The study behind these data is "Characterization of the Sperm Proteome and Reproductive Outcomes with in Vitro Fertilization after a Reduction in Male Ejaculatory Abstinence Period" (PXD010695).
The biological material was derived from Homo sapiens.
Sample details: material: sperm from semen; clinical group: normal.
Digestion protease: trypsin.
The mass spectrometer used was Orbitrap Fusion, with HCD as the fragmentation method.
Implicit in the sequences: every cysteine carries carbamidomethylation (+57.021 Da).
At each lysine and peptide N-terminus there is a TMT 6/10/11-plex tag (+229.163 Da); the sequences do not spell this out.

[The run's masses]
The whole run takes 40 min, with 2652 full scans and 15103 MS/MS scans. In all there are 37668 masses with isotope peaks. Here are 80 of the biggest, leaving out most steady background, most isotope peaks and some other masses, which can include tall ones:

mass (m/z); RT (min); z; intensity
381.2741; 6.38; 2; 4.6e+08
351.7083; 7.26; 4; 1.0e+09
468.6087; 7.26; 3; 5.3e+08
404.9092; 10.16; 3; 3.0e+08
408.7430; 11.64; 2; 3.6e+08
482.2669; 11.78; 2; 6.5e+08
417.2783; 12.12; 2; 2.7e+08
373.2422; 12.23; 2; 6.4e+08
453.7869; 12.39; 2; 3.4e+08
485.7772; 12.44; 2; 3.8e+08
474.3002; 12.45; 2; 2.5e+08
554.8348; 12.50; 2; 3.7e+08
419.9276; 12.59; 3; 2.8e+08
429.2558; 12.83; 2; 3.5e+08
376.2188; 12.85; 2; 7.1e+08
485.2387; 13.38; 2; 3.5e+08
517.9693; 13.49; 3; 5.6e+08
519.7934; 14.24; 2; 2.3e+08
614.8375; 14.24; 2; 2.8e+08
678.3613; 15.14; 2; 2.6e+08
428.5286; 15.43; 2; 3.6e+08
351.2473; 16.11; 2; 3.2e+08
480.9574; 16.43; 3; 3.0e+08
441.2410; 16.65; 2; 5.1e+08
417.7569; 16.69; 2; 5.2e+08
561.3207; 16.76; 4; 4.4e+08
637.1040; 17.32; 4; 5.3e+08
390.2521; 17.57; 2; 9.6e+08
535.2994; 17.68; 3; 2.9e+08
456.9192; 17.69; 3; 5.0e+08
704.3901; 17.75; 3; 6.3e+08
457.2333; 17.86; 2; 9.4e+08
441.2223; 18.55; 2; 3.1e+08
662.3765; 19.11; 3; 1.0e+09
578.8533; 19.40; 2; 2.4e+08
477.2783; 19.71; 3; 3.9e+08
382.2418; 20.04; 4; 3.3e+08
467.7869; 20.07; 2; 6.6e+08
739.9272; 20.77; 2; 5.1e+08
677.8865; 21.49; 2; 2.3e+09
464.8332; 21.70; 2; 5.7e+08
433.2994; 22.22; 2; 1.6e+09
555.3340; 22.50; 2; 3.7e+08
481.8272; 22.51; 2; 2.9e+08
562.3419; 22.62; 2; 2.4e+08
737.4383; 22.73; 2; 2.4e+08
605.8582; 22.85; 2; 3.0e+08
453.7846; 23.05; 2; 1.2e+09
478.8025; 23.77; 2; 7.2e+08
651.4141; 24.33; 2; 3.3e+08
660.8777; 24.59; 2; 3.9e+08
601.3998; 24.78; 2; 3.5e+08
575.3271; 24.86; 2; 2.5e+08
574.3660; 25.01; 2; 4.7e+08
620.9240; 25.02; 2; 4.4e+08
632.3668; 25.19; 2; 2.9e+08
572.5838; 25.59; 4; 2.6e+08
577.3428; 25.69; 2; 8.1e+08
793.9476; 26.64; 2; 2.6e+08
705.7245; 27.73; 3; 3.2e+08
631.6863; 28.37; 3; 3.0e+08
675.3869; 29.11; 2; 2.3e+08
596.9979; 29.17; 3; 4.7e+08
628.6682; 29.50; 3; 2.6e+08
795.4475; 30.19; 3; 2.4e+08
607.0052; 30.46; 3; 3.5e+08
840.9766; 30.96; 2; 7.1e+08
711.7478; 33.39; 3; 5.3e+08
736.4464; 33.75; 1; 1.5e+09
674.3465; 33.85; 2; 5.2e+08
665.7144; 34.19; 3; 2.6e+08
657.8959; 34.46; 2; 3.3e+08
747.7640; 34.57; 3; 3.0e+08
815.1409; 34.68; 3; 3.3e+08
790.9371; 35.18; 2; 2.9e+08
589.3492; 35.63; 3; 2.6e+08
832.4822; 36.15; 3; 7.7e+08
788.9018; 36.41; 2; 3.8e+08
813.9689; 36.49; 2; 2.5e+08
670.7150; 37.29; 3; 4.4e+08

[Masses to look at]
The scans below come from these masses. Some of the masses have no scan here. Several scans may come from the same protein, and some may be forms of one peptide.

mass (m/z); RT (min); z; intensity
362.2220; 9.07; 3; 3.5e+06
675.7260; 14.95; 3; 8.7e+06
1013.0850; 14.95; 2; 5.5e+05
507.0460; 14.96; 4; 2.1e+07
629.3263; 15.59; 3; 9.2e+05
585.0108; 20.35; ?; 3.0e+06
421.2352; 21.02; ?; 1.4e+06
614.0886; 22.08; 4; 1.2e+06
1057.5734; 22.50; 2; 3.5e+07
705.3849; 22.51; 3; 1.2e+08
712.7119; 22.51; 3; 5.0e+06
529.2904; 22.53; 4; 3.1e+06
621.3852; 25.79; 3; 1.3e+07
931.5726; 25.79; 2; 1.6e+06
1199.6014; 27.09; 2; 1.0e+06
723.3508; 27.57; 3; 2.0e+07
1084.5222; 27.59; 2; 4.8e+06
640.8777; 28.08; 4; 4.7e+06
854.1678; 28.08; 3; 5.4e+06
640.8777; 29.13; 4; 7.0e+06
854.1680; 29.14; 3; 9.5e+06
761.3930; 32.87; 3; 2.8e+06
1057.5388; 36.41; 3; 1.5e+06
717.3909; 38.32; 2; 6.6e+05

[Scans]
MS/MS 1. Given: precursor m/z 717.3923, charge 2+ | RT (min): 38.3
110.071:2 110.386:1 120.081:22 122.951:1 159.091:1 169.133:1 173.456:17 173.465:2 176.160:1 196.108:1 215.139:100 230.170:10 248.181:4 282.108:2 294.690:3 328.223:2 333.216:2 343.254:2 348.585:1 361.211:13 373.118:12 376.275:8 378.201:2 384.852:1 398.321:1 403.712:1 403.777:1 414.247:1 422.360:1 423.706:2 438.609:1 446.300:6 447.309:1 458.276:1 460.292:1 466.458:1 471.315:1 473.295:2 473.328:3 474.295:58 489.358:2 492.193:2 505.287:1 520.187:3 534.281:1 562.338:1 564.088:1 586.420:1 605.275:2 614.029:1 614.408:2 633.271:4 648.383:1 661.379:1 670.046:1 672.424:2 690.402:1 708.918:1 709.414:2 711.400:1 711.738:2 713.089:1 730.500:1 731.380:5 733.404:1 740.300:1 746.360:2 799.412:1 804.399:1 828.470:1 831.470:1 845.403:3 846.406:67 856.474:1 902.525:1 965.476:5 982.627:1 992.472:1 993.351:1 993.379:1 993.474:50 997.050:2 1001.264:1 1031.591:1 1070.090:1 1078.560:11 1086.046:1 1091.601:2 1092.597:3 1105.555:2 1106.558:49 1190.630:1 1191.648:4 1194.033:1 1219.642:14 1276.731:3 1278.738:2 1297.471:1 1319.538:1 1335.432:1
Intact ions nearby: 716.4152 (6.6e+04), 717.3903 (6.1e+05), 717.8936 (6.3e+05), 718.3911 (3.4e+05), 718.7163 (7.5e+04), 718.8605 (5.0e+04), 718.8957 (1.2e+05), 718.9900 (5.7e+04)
Top hit: MIPCDFLIPV
Confidence: 0.99
Alternative assignments: none in contention
From: Glucose-6-phosphate isomerase (GPI, P06744)
Fragment ions:
  215.14 y(2) +PV
  328.22 y(3) +I
  361.21 b(1) +M
  474.30 b(2) +I
  731.38 b(4) +PC
  846.41 b(5) +D
  993.47 b(6) +F
  1106.56 b(7) +L
  1219.64 b(8) +I
  333.22 a(1)
  446.30 a(2)
  965.48 a(6)
  1078.56 a(7)
  1191.65 a(8)
  373.12 int PCD
  520.19 int PCDF
  633.27 int PCDFL
  120.08 Imm-F
  230.17 tag ion

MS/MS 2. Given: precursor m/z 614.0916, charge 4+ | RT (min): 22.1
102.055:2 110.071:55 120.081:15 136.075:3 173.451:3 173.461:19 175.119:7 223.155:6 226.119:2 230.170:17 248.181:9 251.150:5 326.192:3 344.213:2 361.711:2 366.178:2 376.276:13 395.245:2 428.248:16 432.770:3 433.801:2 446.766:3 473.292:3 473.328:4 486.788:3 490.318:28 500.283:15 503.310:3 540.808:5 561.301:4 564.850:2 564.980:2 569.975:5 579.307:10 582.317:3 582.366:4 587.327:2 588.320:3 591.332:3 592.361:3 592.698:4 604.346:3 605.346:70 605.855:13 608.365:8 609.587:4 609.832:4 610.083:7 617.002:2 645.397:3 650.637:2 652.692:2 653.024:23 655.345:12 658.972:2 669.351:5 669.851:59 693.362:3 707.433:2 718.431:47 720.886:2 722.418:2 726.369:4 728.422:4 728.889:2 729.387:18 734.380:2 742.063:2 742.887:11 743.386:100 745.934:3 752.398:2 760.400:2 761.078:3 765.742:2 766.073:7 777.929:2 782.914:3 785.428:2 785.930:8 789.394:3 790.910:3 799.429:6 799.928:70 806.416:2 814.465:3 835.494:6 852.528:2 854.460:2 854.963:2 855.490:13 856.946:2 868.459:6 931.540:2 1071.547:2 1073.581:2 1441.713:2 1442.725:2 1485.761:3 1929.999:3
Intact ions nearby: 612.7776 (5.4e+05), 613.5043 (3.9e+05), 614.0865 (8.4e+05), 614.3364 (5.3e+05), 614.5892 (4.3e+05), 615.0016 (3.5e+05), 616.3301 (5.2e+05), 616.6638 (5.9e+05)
Top hit: NYKSEEEFIHIN(deam)NK
Confidence: 0.90
Alternative assignments: none in contention
From: Lysine--tRNA ligase (KARS1, Q15046)
Fragment ions:
  376.28 y(1) +K
  490.32 y(2) +N
  605.35 y(3) +N(deam)
  718.43 y(4) +I
  855.49 y(5) +H
  428.25 y(5)^2+
  344.21 b(1) +N
  432.77 b(3)^2+ +YK
  540.81 b(5)^2+ +SE
  669.85 b(7)^2+ +EE
  1485.76 b(8) +F
  743.39 b(8)^2+
  799.93 b(9)^2+ +I
  868.46 b(10)^2+ +H
  579.31 b(10)^3+
  617.00 b(11)^3+ +I
  655.35 b(12)^3+ +N(deam)
  693.36 b(13)^3+ +N
  473.29 y(2)-NH3
  588.32 y(3)-NH3
  742.89 y(10)-H2O^2+
  734.38 b(8)-H2O^2+
  609.59 precursor-H2O^4+
  609.83 precursor-NH3^4+
  223.16 int IH-CO
  251.15 int IH
  366.18 int HIN(deam)
  608.37 int YKS
  102.06 Imm-E
  110.07 Imm-H
  120.08 Imm-F
  136.08 Imm-Y
  230.17 tag ion
  610.08 precursor-NH3^4+ M+1

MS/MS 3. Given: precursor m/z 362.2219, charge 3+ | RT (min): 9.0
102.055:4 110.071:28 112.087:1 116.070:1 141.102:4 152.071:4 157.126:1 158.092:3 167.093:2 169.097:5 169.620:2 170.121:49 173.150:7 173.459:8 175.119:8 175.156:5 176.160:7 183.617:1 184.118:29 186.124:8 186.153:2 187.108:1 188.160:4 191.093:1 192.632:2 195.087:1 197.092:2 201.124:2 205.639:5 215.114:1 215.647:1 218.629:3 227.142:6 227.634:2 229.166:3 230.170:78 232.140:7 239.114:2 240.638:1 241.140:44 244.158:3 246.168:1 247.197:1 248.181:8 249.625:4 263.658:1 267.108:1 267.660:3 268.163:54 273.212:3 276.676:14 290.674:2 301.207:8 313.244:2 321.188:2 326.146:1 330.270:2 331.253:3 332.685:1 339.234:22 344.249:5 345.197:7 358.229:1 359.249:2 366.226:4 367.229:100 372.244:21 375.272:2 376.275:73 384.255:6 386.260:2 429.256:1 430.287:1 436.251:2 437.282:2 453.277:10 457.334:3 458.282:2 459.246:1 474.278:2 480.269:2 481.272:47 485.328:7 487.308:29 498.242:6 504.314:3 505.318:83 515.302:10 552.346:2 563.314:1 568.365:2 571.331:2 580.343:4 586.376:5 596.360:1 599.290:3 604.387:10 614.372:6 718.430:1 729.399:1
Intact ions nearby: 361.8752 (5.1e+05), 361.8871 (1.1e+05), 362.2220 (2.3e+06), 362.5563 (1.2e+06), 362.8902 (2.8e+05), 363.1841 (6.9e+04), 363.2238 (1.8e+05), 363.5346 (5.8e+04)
Top hit: no confident match

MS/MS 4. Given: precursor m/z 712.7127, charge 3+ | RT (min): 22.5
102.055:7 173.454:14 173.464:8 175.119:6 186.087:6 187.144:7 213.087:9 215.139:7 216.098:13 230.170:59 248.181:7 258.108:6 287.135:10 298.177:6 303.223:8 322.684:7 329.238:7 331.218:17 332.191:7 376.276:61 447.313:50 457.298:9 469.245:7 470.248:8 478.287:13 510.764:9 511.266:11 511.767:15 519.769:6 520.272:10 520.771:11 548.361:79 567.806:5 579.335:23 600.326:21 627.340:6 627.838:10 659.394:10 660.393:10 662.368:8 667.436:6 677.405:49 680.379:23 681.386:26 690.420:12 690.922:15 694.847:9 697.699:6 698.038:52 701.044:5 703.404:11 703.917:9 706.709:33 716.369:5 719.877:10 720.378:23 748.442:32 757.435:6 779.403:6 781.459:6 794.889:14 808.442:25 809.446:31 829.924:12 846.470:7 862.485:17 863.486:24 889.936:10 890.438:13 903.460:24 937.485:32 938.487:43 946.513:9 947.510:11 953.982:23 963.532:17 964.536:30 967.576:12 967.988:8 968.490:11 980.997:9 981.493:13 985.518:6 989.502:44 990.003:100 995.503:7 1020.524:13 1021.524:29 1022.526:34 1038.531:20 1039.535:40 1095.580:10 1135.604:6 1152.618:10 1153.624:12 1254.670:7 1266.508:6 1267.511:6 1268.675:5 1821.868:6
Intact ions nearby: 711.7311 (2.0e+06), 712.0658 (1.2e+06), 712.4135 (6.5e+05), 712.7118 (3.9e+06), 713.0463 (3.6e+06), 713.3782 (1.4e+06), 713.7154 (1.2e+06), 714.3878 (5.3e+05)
Top hit: no confident match

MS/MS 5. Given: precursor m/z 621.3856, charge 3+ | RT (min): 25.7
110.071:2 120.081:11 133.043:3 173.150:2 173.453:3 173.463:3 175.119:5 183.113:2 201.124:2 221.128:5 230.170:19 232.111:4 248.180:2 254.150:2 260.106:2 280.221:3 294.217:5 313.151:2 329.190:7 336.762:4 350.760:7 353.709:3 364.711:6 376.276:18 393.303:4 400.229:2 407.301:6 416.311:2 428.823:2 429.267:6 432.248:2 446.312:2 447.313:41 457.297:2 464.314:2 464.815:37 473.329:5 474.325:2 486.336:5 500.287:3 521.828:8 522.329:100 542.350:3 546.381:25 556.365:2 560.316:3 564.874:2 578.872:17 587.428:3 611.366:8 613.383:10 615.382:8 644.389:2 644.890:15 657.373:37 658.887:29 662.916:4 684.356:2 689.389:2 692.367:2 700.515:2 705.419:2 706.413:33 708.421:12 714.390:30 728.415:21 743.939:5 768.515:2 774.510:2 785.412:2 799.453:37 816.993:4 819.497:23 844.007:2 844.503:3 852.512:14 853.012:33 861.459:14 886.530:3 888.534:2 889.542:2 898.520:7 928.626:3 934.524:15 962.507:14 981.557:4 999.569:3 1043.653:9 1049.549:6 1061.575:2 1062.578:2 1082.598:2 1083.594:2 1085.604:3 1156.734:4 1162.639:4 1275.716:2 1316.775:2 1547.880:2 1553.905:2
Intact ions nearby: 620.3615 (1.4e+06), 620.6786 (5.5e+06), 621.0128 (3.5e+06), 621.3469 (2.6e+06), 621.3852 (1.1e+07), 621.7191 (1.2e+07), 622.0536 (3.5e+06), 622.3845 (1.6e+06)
Top hit: KILDDICVAK
Confidence: 0.99
Alternative assignments: none in contention
From: Lysine--tRNA ligase (KARS1, Q15046)
Fragment ions:
  376.28 y(1) +K
  447.31 y(2) +A
  546.38 y(3) +V
  706.41 y(4) +C
  353.71 y(4)^2+
  819.50 y(5) +I
  934.52 y(6) +D
  1049.55 y(7) +D
  1162.64 y(8) +L
  1275.72 y(9) +I
  587.43 b(1) +K
  294.22 b(1)^2+
  700.52 b(2) +I
  350.76 b(2)^2+
  407.30 b(3)^2+ +L
  928.63 b(4) +D
  464.82 b(4)^2+
  1043.65 b(5) +D
  522.33 b(5)^2+
  1156.73 b(6) +I
  578.87 b(6)^2+
  1316.78 b(7) +C
  658.89 b(7)^2+
  708.42 b(8)^2+ +V
  743.94 b(9)^2+ +A
  689.39 y(4)-NH3
  615.38 precursor-H2O^3+
  232.11 int CV-CO
  260.11 int CV
  133.04 Imm-C(cam)
  230.17 tag ion

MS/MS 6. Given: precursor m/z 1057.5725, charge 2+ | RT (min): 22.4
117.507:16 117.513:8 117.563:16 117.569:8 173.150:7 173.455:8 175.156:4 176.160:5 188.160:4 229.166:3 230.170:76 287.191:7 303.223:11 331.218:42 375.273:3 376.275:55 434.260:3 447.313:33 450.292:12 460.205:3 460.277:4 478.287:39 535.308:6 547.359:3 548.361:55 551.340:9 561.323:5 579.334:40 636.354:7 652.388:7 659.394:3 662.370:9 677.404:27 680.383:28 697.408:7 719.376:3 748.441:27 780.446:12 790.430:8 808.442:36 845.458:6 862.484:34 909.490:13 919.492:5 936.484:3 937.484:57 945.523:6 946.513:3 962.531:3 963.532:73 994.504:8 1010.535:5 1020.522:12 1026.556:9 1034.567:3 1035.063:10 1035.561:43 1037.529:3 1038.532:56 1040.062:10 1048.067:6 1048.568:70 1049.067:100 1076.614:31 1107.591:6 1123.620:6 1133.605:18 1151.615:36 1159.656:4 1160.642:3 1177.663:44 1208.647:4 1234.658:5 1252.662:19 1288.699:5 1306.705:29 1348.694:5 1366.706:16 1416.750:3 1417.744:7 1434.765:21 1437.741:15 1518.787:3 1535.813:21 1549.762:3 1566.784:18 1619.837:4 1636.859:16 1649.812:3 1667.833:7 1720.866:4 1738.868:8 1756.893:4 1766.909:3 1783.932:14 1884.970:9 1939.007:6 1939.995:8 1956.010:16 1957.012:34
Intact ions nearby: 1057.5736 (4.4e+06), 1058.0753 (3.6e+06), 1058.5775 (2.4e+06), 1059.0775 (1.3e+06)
Top hit: TFTTQETITNAETAK
Confidence: 0.99
Alternative assignments: none in contention
From: Glucose-6-phosphate isomerase (GPI, P06744)
Fragment ions:
  376.28 y(1) +K
  447.31 y(2) +A
  548.36 y(3) +T
  677.40 y(4) +E
  748.44 y(5) +A
  862.48 y(6) +N
  963.53 y(7) +T
  1076.61 y(8) +I
  1177.66 y(9) +T
  1306.71 y(10) +E
  1434.77 y(11) +Q
  1535.81 y(12) +T
  1636.86 y(13) +T
  1783.93 y(14) +F
  331.22 b(1) +T
  478.29 b(2) +F
  579.33 b(3) +T
  680.38 b(4) +T
  808.44 b(5) +Q
  937.48 b(6) +E
  1038.53 b(7) +T
  1151.62 b(8) +I
  1252.66 b(9) +T
  1366.71 b(10) +N
  1437.74 b(11) +A
  1566.78 b(12) +E
  1667.83 b(13) +T
  1738.87 b(14) +A
  659.39 y(4)-H2O
  845.46 y(6)-NH3
  945.52 y(7)-H2O
  946.51 y(7)-NH3
  1159.66 y(9)-H2O
  1160.64 y(9)-NH3
  1288.70 y(10)-H2O
  1416.75 y(11)-H2O
  1417.74 y(11)-NH3
  1518.79 y(12)-NH3
  1619.84 y(13)-NH3
  1766.91 y(14)-NH3
  460.28 b(2)-H2O
  561.32 b(3)-H2O
  662.37 b(4)-H2O
  790.43 b(5)-H2O
  1020.52 b(7)-H2O
  1133.61 b(8)-H2O
  1234.66 b(9)-H2O
  1348.69 b(10)-H2O
  1549.76 b(12)-NH3
  1649.81 b(13)-H2O
  1720.87 b(14)-H2O
  303.22 a(1)
  450.29 a(2)
  551.34 a(3)
  652.39 a(4)
  780.45 a(5)
  909.49 a(6)
  1010.54 a(7)
  1123.62 a(8)
  1048.57 precursor-H2O^2+
  1049.07 precursor-NH3^2+
  460.21 int TTQE
  230.17 tag ion

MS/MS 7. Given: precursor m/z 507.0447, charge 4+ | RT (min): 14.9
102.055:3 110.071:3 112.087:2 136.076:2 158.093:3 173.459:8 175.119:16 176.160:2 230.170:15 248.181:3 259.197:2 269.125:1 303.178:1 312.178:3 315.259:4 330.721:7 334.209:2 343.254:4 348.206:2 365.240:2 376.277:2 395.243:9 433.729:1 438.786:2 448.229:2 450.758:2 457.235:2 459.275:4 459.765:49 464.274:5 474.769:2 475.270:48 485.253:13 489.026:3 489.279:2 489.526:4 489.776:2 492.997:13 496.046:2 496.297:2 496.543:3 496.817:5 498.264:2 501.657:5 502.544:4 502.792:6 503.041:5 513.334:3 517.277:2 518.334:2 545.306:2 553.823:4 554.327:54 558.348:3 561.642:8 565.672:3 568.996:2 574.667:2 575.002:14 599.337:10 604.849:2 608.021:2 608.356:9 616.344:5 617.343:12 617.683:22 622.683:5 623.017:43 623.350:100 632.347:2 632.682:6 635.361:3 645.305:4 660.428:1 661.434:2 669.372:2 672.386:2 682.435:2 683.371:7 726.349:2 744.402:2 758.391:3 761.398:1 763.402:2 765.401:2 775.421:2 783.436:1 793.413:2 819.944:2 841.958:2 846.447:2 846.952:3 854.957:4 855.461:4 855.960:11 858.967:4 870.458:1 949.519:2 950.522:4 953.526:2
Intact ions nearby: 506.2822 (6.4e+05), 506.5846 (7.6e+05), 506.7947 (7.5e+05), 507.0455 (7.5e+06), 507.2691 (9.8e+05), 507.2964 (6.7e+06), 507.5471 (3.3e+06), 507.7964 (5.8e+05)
Top hit: IYEKDEEKQR
Confidence: 0.99
Alternative assignments: none in contention
From: Isoform 2 of Glyoxalase domain-containing protein 4 (GLOD4, Q9HC38-2) (or a close relative)
Fragment ions:
  175.12 y(1) +R
  303.18 y(2) +Q
  330.72 y(3)^2+ +K
  395.24 y(4)^2+ +E
  459.77 y(5)^2+ +E
  517.28 y(6)^2+ +D
  464.27 y(7)^3+ +K
  841.96 y(9)^2+ +YE
  561.64 y(9)^3+
  343.25 b(1) +I
  635.36 b(3) +YE
  496.82 b(4)^2+ +K
  554.33 b(5)^2+ +D
  683.37 b(7)^2+ +EE
  575.00 b(8)^3+ +K
  617.68 b(9)^3+ +Q
  158.09 y(1)-NH3
  450.76 y(5)-H2O^2+
  315.26 a(1)
  502.54 precursor-H2O^4+
  502.79 precursor-NH3^4+
  765.40 int YEKD
  102.06 Imm-E
  112.09 Imm-R-NH3
  136.08 Imm-Y
  230.17 tag ion
  503.04 precursor-NH3^4+ M+1

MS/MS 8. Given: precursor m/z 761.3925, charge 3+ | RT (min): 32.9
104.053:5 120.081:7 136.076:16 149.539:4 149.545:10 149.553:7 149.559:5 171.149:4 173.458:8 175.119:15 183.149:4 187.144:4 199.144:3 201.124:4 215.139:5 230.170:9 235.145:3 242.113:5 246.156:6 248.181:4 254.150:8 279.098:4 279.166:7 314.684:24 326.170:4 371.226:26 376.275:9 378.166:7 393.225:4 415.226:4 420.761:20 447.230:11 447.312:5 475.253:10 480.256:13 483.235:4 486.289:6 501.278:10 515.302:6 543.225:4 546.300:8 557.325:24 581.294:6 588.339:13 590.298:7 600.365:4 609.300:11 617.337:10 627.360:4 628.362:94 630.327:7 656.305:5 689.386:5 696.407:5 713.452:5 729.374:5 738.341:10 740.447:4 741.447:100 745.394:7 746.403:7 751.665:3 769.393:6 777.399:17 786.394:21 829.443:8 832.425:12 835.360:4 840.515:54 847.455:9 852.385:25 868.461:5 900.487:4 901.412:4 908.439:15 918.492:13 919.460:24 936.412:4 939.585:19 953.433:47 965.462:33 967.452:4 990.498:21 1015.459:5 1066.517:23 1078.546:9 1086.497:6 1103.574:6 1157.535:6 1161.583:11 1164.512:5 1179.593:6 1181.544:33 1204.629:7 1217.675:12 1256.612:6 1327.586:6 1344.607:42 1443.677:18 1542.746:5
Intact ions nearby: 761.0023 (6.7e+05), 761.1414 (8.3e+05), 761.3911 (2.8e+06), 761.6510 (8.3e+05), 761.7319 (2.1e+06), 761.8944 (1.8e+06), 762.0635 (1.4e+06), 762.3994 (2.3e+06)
Top hit: LGN(deam)DFMGITLASSQAVSNAR
Confidence: 0.95
Alternative assignments: none in contention
From: Isoform 2 of Glyoxalase domain-containing protein 4 (GLOD4, Q9HC38-2) (or a close relative)
Fragment ions:
  175.12 y(1) +R
  246.16 y(2) +A
  447.23 y(4) +SN
  546.30 y(5) +V
  617.34 y(6) +A
  745.39 y(7) +Q
  832.43 y(8) +S
  919.46 y(9) +S
  990.50 y(10) +A
  1103.57 y(11) +L
  1204.63 y(12) +T
  515.30 b(3) +LGN(deam)
  630.33 b(4) +D
  777.40 b(5) +F
  908.44 b(6) +M
  965.46 b(7) +G
  1078.55 b(8) +I
  1179.59 b(9) +T
  1161.58 b(9)-H2O
  104.05 Imm-M
  120.08 Imm-F
  230.17 tag ion

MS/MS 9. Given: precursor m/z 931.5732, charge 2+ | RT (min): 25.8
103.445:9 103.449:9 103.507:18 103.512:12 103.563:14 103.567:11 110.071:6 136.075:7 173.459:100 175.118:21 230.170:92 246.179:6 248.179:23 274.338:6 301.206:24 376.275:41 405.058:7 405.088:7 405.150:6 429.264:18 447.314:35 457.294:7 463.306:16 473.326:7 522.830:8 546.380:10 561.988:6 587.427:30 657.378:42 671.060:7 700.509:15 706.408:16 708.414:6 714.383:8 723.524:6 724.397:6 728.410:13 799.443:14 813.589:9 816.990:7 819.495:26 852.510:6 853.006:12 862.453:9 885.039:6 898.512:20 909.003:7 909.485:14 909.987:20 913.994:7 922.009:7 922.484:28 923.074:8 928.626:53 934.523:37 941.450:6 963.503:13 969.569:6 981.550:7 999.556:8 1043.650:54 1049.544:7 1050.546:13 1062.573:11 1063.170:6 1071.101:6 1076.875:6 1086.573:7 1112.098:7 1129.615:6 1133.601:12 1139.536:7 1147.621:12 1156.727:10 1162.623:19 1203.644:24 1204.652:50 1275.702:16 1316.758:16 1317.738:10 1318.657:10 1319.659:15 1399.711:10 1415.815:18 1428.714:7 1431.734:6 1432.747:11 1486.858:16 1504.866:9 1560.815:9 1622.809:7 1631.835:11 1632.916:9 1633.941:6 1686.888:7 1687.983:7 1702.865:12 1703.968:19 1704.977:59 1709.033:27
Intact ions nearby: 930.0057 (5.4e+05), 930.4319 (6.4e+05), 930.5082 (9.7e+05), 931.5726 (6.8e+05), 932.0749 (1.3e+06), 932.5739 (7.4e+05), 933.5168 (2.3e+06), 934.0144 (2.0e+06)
Same neutral mass as scan 5, in a different charge state and at about the same time. Shared peaks include that scan's y(2), y(3), y(4), y(5), y(6), y(7), y(8) and y(9).
Top hit: KILDDICVAK
Confidence: 0.99
Alternative assignments: none in contention
From: Lysine--tRNA ligase (KARS1, Q15046)
Fragment ions:
  376.28 y(1) +K
  447.31 y(2) +A
  546.38 y(3) +V
  706.41 y(4) +C
  819.50 y(5) +I
  934.52 y(6) +D
  1049.54 y(7) +D
  1162.62 y(8) +L
  1275.70 y(9) +I
  587.43 b(1) +K
  700.51 b(2) +I
  813.59 b(3) +L
  928.63 b(4) +D
  1043.65 b(5) +D
  1156.73 b(6) +I
  1316.76 b(7) +C
  1415.82 b(8) +V
  708.41 b(8)^2+
  1486.86 b(9) +A
  923.07 precursor-NH3^2+
  230.17 tag ion
Likely co-fragmented peptide: AQLDAAVTFGPSQVAR/2 at m/z 930.51, with y(1) 175.12, b(2) 429.26, b(4) 657.38, y(7) 714.38, b(5) 728.41, b(6) 799.44, b(7) 898.51, b(8) 999.56, b(10) 1203.64

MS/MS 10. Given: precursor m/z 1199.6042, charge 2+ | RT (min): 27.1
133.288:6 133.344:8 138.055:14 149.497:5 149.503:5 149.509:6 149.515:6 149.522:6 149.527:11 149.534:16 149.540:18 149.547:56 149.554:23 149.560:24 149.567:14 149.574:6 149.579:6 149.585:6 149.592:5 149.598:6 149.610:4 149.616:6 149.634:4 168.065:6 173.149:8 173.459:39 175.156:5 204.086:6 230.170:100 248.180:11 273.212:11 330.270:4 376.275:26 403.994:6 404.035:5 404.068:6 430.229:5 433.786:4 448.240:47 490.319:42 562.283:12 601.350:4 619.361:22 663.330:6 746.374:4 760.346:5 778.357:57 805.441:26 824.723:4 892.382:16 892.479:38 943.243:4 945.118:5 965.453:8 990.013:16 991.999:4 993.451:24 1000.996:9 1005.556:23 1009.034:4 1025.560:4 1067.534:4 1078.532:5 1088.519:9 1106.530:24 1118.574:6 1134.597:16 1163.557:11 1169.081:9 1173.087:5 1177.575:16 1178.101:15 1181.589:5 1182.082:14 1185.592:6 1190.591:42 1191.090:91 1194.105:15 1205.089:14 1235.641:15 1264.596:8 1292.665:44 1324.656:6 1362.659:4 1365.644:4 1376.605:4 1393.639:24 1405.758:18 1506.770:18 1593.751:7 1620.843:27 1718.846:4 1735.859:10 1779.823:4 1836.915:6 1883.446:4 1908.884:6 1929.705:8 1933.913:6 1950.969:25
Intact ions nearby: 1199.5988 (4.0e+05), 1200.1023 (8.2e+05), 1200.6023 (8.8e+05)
Top hit: W(diox)NTDNTLGTEISWENK
Confidence: 0.90
Alternative assignments: none in contention
From: Non-selective voltage-gated ion channel VDAC3 (VDAC3, Q9Y277)
Fragment ions:
  376.28 y(1) +K
  490.32 y(2) +N
  619.36 y(3) +E
  805.44 y(4) +W
  892.48 y(5) +S
  1005.56 y(6) +I
  1134.60 y(7) +E
  1235.64 y(8) +T
  1292.67 y(9) +G
  1405.76 y(10) +L
  1620.84 y(12) +NT
  1735.86 y(13) +D
  1836.92 y(14) +T
  1950.97 y(15) +N
  448.24 b(1) +W(diox)
  562.28 b(2) +N
  663.33 b(3) +T
  778.36 b(4) +D
  993.45 b(6) +NT
  1106.53 b(7) +L
  1163.56 b(8) +G
  1264.60 b(9) +T
  1393.64 b(10) +E
  1593.75 b(12) +IS
  1779.82 b(13) +W
  1908.88 b(14) +E
  601.35 y(3)-H2O
  1718.85 y(13)-NH3
  1933.91 y(15)-NH3
  760.35 b(4)-H2O
  1088.52 b(7)-H2O
  1376.61 b(10)-NH3
  965.45 a(6)
  1078.53 a(7)
  1365.64 a(10)
  1190.59 precursor-H2O^2+
  1191.09 precursor-NH3^2+
  230.17 tag ion

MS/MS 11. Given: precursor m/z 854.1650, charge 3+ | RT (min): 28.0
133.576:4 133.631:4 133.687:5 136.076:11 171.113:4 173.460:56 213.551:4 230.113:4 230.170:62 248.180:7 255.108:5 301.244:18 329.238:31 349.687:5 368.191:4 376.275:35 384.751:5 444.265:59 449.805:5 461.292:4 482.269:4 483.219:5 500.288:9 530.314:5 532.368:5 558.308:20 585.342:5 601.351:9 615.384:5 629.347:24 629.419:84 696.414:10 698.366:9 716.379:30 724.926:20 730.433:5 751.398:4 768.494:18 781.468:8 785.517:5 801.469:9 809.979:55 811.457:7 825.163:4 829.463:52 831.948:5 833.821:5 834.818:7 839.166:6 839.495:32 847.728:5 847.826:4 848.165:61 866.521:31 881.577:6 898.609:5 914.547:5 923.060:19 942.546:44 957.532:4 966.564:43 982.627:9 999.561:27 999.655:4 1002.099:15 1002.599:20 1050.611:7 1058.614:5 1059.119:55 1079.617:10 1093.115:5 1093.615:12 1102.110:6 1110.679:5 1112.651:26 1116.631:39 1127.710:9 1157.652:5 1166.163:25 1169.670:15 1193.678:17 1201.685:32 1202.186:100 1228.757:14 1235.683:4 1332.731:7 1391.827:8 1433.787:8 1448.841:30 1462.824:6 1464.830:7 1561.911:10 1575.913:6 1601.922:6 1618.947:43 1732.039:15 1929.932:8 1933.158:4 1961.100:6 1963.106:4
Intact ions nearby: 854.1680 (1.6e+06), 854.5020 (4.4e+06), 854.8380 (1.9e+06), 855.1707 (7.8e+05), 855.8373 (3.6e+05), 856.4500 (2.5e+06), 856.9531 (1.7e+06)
Top hit: VN(deam)NASLIGLGYTQTLRPGVK
Confidence: 0.98
Alternative assignments: none in contention
From: Non-selective voltage-gated ion channel VDAC3 (VDAC3, Q9Y277)
Fragment ions:
  376.28 y(1) +K
  532.37 y(3) +GV
  629.42 y(4) +P
  785.52 y(5) +R
  898.61 y(6) +L
  449.81 y(6)^2+
  999.66 y(7) +T
  1127.71 y(8) +Q
  1228.76 y(9) +T
  1391.83 y(10) +Y
  696.41 y(10)^2+
  1448.84 y(11) +G
  724.93 y(11)^2+
  1561.91 y(12) +L
  781.47 y(12)^2+
  1618.95 y(13) +G
  809.98 y(13)^2+
  1732.04 y(14) +I
  866.52 y(14)^2+
  923.06 y(15)^2+ +L
  1002.10 y(17)^2+ +AS
  1059.12 y(18)^2+ +N
  1116.63 y(19)^2+ +N(deam)
  329.24 b(1) +V
  444.27 b(2) +N(deam)
  558.31 b(3) +N
  629.35 b(4) +A
  716.38 b(5) +S
  829.46 b(6) +L
  942.55 b(7) +I
  999.56 b(8) +G
  1112.65 b(9) +L
  1169.67 b(10) +G
  1332.73 b(11) +Y
  1433.79 b(12) +T
  1093.12 b(19)^2+
  768.49 y(5)-NH3
  384.75 y(5)-NH3^2+
  881.58 y(6)-NH3
  982.63 y(7)-NH3
  1110.68 y(8)-NH3
  1601.92 y(13)-NH3
  801.47 y(13)-NH3^2+
  914.55 y(15)-NH3^2+
  1050.61 y(18)-NH3^2+
  698.37 b(5)-H2O
  811.46 b(6)-H2O
  957.53 b(16)-H2O^2+
  301.24 a(1)
  530.31 a(3)
  601.35 a(4)
  848.17 precursor-H2O^3+
  171.11 int IG
  230.11 int TQ
  136.08 Imm-Y
  230.17 tag ion
  1002.60 y(17)^2+ M+1
  1093.62 b(19)^2+ M+1

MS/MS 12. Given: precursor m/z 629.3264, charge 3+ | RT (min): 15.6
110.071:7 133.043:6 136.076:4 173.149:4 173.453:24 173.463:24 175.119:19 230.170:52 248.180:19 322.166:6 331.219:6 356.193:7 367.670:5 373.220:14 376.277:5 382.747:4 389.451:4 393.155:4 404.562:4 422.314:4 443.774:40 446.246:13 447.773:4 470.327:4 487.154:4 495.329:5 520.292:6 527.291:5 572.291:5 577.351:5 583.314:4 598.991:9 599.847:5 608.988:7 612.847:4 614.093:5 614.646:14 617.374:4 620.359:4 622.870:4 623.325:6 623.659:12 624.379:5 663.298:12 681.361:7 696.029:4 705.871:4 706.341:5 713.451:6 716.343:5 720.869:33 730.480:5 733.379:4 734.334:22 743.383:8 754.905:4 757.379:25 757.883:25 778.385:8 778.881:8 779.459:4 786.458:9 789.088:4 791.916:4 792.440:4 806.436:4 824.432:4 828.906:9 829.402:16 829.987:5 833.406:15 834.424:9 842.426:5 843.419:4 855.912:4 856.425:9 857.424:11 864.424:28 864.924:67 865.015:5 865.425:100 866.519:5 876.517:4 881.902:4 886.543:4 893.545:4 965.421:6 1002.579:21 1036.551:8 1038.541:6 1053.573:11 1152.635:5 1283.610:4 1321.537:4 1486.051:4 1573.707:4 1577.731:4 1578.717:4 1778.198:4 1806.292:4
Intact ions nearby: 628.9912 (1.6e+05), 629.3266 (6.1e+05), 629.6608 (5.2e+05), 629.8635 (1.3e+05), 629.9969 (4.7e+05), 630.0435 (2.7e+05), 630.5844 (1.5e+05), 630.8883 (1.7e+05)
Top hit: TDGCAVCYKPTR
Confidence: 0.99
Alternative assignments: none in contention
From: Protein angel homolog 1 (ANGEL1, Q9UNK9)
Fragment ions:
  175.12 y(1) +R
  373.22 y(3) +PT
  730.48 y(4) +K
  893.55 y(5) +Y
  1053.57 y(6) +C
  527.29 y(6)^2+
  1152.64 y(7) +V
  720.87 y(10)^2+ +GCA
  778.39 y(11)^2+ +D
  331.22 b(1) +T
  446.25 b(2) +D
  663.30 b(4) +GC
  734.33 b(5) +A
  833.41 b(6) +V
  757.38 b(9)^2+ +CYK
  856.43 b(11)^2+ +PT
  356.19 y(3)-NH3
  713.45 y(4)-NH3
  876.52 y(5)-NH3
  1036.55 y(6)-NH3
  706.34 a(5)
  623.33 precursor-H2O^3+
  623.66 precursor-NH3^3+
  681.36 int CYK
  133.04 Imm-C(cam)
  136.08 Imm-Y
  230.17 tag ion
  757.88 b(9)^2+ M+1
  778.88 y(11)^2+ M+1

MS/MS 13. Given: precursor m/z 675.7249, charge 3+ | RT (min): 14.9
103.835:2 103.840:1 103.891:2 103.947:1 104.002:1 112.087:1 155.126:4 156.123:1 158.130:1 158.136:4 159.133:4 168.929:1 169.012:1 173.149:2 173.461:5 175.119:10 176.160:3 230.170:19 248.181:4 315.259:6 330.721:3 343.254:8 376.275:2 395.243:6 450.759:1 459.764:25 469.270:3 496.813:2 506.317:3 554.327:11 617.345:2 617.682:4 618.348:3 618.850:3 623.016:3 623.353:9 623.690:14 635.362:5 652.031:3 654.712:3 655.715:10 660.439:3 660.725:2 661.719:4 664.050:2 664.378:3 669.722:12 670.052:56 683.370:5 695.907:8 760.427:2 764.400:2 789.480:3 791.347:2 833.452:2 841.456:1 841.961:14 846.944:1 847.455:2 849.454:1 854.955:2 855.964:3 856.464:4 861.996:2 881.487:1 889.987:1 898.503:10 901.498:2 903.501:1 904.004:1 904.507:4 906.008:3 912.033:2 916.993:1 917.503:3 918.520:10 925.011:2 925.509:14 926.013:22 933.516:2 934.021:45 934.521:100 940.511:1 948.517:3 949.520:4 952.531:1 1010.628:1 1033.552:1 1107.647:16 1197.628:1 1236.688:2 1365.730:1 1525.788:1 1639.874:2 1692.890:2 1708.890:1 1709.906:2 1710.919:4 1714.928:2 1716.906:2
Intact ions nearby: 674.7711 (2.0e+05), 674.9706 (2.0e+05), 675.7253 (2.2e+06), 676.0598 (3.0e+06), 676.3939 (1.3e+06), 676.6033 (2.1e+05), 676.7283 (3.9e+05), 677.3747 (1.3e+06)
Same neutral mass as scan 7, in a different charge state and at about the same time. Shared peaks include that scan's b(4)^2+, b(5)^2+, b(7)^2+, y(1), y(3)^2+, y(4)^2+, y(5)^2+ and y(9)^2+.
Top hit: IYEKDEEKQR
Confidence: 0.99
Alternative assignments: none in contention
From: Isoform 2 of Glyoxalase domain-containing protein 4 (GLOD4, Q9HC38-2) (or a close relative)
Fragment ions:
  175.12 y(1) +R
  660.44 y(3) +KQ
  330.72 y(3)^2+
  789.48 y(4) +E
  395.24 y(4)^2+
  918.52 y(5) +E
  459.76 y(5)^2+
  1033.55 y(6) +D
  695.91 y(7)^2+ +K
  760.43 y(8)^2+ +E
  841.96 y(9)^2+ +Y
  343.25 b(1) +I
  506.32 b(2) +Y
  635.36 b(3) +E
  496.81 b(4)^2+ +K
  1107.65 b(5) +D
  554.33 b(5)^2+
  1236.69 b(6) +E
  618.85 b(6)^2+
  1365.73 b(7) +E
  683.37 b(7)^2+
  862.00 b(8)^2+ +K
  901.50 y(5)-NH3
  450.76 y(5)-H2O^2+
  833.45 y(9)-NH3^2+
  617.35 b(3)-H2O
  315.26 a(1)
  669.72 precursor-H2O^3+
  670.05 precursor-NH3^3+
  112.09 Imm-R-NH3
  230.17 tag ion

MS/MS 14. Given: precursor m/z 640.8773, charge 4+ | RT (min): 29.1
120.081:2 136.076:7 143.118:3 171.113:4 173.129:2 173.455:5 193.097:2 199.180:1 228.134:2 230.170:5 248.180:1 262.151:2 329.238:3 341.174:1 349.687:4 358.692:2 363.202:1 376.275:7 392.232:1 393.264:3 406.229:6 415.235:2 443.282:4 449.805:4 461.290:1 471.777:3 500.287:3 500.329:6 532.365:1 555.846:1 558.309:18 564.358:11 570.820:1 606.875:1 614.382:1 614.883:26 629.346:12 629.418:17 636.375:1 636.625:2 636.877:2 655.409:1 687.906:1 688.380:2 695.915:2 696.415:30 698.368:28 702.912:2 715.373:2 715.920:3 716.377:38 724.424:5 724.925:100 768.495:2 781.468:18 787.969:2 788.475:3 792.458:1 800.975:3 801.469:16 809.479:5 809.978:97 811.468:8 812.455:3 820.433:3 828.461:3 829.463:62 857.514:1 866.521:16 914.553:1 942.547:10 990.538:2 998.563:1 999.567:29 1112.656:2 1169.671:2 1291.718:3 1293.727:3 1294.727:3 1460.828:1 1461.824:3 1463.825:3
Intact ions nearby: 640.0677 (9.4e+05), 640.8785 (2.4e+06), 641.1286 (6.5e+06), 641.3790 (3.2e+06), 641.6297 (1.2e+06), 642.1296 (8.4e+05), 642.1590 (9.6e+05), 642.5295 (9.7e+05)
Same neutral mass as scan 11, at another charge. A modification may sit on another residue here, which would move the fragments between the two sites. Recurring here: scan 11's y(3), y(4), y(6)^2+, y(10)^2+, y(11)^2+, y(12)^2+, y(13)^2+ and y(14)^2+.
Top hit: VNN(deam)ASLIGLGYTQTLRPGVK
Confidence: 0.95
Alternative assignments: none in contention
From: Non-selective voltage-gated ion channel VDAC3 (VDAC3, Q9Y277)
Fragment ions:
  376.28 y(1) +K
  532.37 y(3) +GV
  629.42 y(4) +P
  393.26 y(5)^2+ +R
  449.81 y(6)^2+ +L
  500.33 y(7)^2+ +T
  564.36 y(8)^2+ +Q
  614.88 y(9)^2+ +T
  696.42 y(10)^2+ +Y
  724.93 y(11)^2+ +G
  781.47 y(12)^2+ +L
  809.98 y(13)^2+ +G
  866.52 y(14)^2+ +I
  329.24 b(1) +V
  443.28 b(2) +N
  558.31 b(3) +N(deam)
  629.35 b(4) +A
  716.38 b(5) +S
  829.46 b(6) +L
  942.55 b(7) +I
  999.57 b(8) +G
  1112.66 b(9) +L
  1169.67 b(10) +G
  768.50 y(5)-NH3
  555.85 y(8)-NH3^2+
  687.91 y(10)-NH3^2+
  715.92 y(11)-H2O^2+
  800.98 y(13)-H2O^2+
  801.47 y(13)-NH3^2+
  857.51 y(14)-H2O^2+
  914.55 y(15)-NH3^2+
  698.37 b(5)-H2O
  688.38 a(5)
  636.38 precursor-H2O^4+
  636.63 precursor-NH3^4+
  143.12 int IG-CO
  171.11 int IG
  228.13 int GLG
  136.08 Imm-Y
  230.17 tag ion
  636.88 precursor-NH3^4+ M+1

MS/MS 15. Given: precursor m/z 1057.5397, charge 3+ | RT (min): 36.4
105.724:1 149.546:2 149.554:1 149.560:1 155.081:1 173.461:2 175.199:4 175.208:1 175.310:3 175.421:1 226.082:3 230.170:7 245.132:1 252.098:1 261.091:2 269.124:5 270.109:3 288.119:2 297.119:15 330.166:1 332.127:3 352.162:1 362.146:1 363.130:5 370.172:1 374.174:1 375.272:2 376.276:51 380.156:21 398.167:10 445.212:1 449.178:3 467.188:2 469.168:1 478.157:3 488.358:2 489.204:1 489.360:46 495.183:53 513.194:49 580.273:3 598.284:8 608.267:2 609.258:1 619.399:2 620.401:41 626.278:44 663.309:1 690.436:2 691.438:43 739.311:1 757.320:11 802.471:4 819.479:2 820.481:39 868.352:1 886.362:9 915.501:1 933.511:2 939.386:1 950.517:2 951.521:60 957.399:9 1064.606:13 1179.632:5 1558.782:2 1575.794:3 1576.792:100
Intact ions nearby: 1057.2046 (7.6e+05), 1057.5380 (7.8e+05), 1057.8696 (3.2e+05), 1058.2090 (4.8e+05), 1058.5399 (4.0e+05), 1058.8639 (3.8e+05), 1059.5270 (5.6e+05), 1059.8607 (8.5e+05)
Top hit: not identified

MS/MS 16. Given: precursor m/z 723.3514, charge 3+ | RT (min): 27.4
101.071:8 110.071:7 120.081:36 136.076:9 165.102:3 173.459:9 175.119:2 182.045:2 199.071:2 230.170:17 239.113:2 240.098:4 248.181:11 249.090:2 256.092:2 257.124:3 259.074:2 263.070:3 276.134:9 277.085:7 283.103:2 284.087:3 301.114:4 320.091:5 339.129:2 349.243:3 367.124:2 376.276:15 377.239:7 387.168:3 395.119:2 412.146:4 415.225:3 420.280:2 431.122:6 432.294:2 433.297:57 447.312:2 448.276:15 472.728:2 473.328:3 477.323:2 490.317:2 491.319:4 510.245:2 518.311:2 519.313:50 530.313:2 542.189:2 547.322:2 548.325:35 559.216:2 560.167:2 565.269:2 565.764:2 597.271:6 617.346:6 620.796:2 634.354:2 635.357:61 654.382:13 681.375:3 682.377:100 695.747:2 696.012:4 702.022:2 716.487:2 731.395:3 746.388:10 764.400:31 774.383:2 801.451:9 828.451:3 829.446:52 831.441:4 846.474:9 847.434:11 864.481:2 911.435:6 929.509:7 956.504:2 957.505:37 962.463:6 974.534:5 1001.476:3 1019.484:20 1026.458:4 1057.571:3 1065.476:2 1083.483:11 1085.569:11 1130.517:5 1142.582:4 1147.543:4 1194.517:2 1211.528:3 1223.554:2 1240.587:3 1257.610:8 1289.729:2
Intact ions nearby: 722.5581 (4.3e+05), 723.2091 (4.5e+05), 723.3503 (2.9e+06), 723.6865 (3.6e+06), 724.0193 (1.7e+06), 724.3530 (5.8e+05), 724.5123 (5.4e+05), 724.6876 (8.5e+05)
Top hit: FAAYFQQGDM(ox)ESN(deam)GK
Confidence: 0.99
Alternative assignments: none in contention
From: Glucose-6-phosphate isomerase (GPI, P06744)
Fragment ions:
  376.28 y(1) +K
  433.30 y(2) +G
  548.33 y(3) +N(deam)
  635.36 y(4) +S
  764.40 y(5) +E
  911.44 y(6) +M(ox)
  1026.46 y(7) +D
  1083.48 y(8) +G
  377.24 b(1) +F
  448.28 b(2) +A
  519.31 b(3) +A
  682.38 b(4) +Y
  829.45 b(5) +F
  957.51 b(6) +Q
  1085.57 b(7) +Q
  1142.58 b(8) +G
  1257.61 b(9) +D
  530.31 y(3)-H2O
  617.35 y(4)-H2O
  746.39 y(5)-H2O
  847.43 y(6)-CH4SO
  962.46 y(7)-CH4SO
  1019.48 y(8)-CH4SO
  1065.48 y(8)-H2O
  1147.54 y(9)-CH4SO
  1194.52 y(9)-NH3
  597.27 y(9)-H2O^2+
  1240.59 b(9)-NH3
  349.24 a(1)
  420.28 a(2)
  491.32 a(3)
  654.38 a(4)
  801.45 a(5)
  929.51 a(6)
  1057.57 a(7)
  702.02 precursor-CH4SO^3+
  249.09 int M(ox)E-CO
  257.12 int QQ
  259.07 int M(ox)E-H2O
  263.07 int DM(ox)
  276.13 int FQ
  277.09 int M(ox)E
  301.11 int QGD
  320.09 int GDM(ox)
  101.07 Imm-Q
  120.08 Imm-F
  136.08 Imm-Y
  230.17 tag ion

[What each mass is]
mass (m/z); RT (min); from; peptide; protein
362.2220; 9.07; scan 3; unknown; -
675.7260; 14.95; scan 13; IYEKDEEKQR; GLOD4 (or a close relative)
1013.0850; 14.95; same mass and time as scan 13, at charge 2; IYEKDEEKQR; GLOD4 (or a close relative)
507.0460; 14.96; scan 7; IYEKDEEKQR; GLOD4 (or a close relative)
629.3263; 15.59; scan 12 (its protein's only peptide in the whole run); TDGCAVCYKPTR; ANGEL1 (rests on one peptide)
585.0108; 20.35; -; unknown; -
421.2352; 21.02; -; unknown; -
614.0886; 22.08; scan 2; NYKSEEEFIHIN(deam)NK; KARS1
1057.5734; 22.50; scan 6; TFTTQETITNAETAK; GPI
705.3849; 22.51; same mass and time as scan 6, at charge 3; TFTTQETITNAETAK; GPI
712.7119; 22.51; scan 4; unknown; -
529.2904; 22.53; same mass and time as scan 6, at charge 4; TFTTQETITNAETAK; GPI
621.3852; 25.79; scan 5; KILDDICVAK; KARS1
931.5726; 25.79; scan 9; KILDDICVAK; KARS1
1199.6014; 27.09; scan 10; W(diox)NTDNTLGTEISWENK; VDAC3
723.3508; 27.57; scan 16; FAAYFQQGDM(ox)ESN(deam)GK; GPI
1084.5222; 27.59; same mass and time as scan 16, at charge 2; FAAYFQQGDM(ox)ESN(deam)GK; GPI
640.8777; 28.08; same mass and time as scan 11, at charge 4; VN(deam)NASLIGLGYTQTLRPGVK; VDAC3
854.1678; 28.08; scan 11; VN(deam)NASLIGLGYTQTLRPGVK; VDAC3
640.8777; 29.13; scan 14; VNN(deam)ASLIGLGYTQTLRPGVK; VDAC3
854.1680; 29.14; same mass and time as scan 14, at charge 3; VNN(deam)ASLIGLGYTQTLRPGVK; VDAC3
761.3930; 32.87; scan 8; LGN(deam)DFMGITLASSQAVSNAR; GLOD4 (or a close relative)
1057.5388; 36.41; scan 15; unknown; -
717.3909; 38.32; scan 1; MIPCDFLIPV; GPI

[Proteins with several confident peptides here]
- Scans 1, 6 and 16: 3 peptides of Glucose-6-phosphate isomerase (GPI, P06744). These scans cover residues 212-226, 348-362 and 401-410 of its 558 residues.
- Scans 2, 5 and 9: 2 peptides of Lysine--tRNA ligase (KARS1, Q15046). These scans cover residues 162-175 and 421-430 of its 597 residues.
- Scans 7, 8 and 13: 2 peptides of Isoform 2 of Glyoxalase domain-containing protein 4 (GLOD4, Q9HC38-2). These scans cover residues 82-101 and 163-172 of its 298 residues. Each could also come from a close relative.
- Scans 10, 11 and 14: 2 peptides of Non-selective voltage-gated ion channel VDAC3 (VDAC3, Q9Y277). These scans cover residues 75-90 and 237-256 of its 283 residues.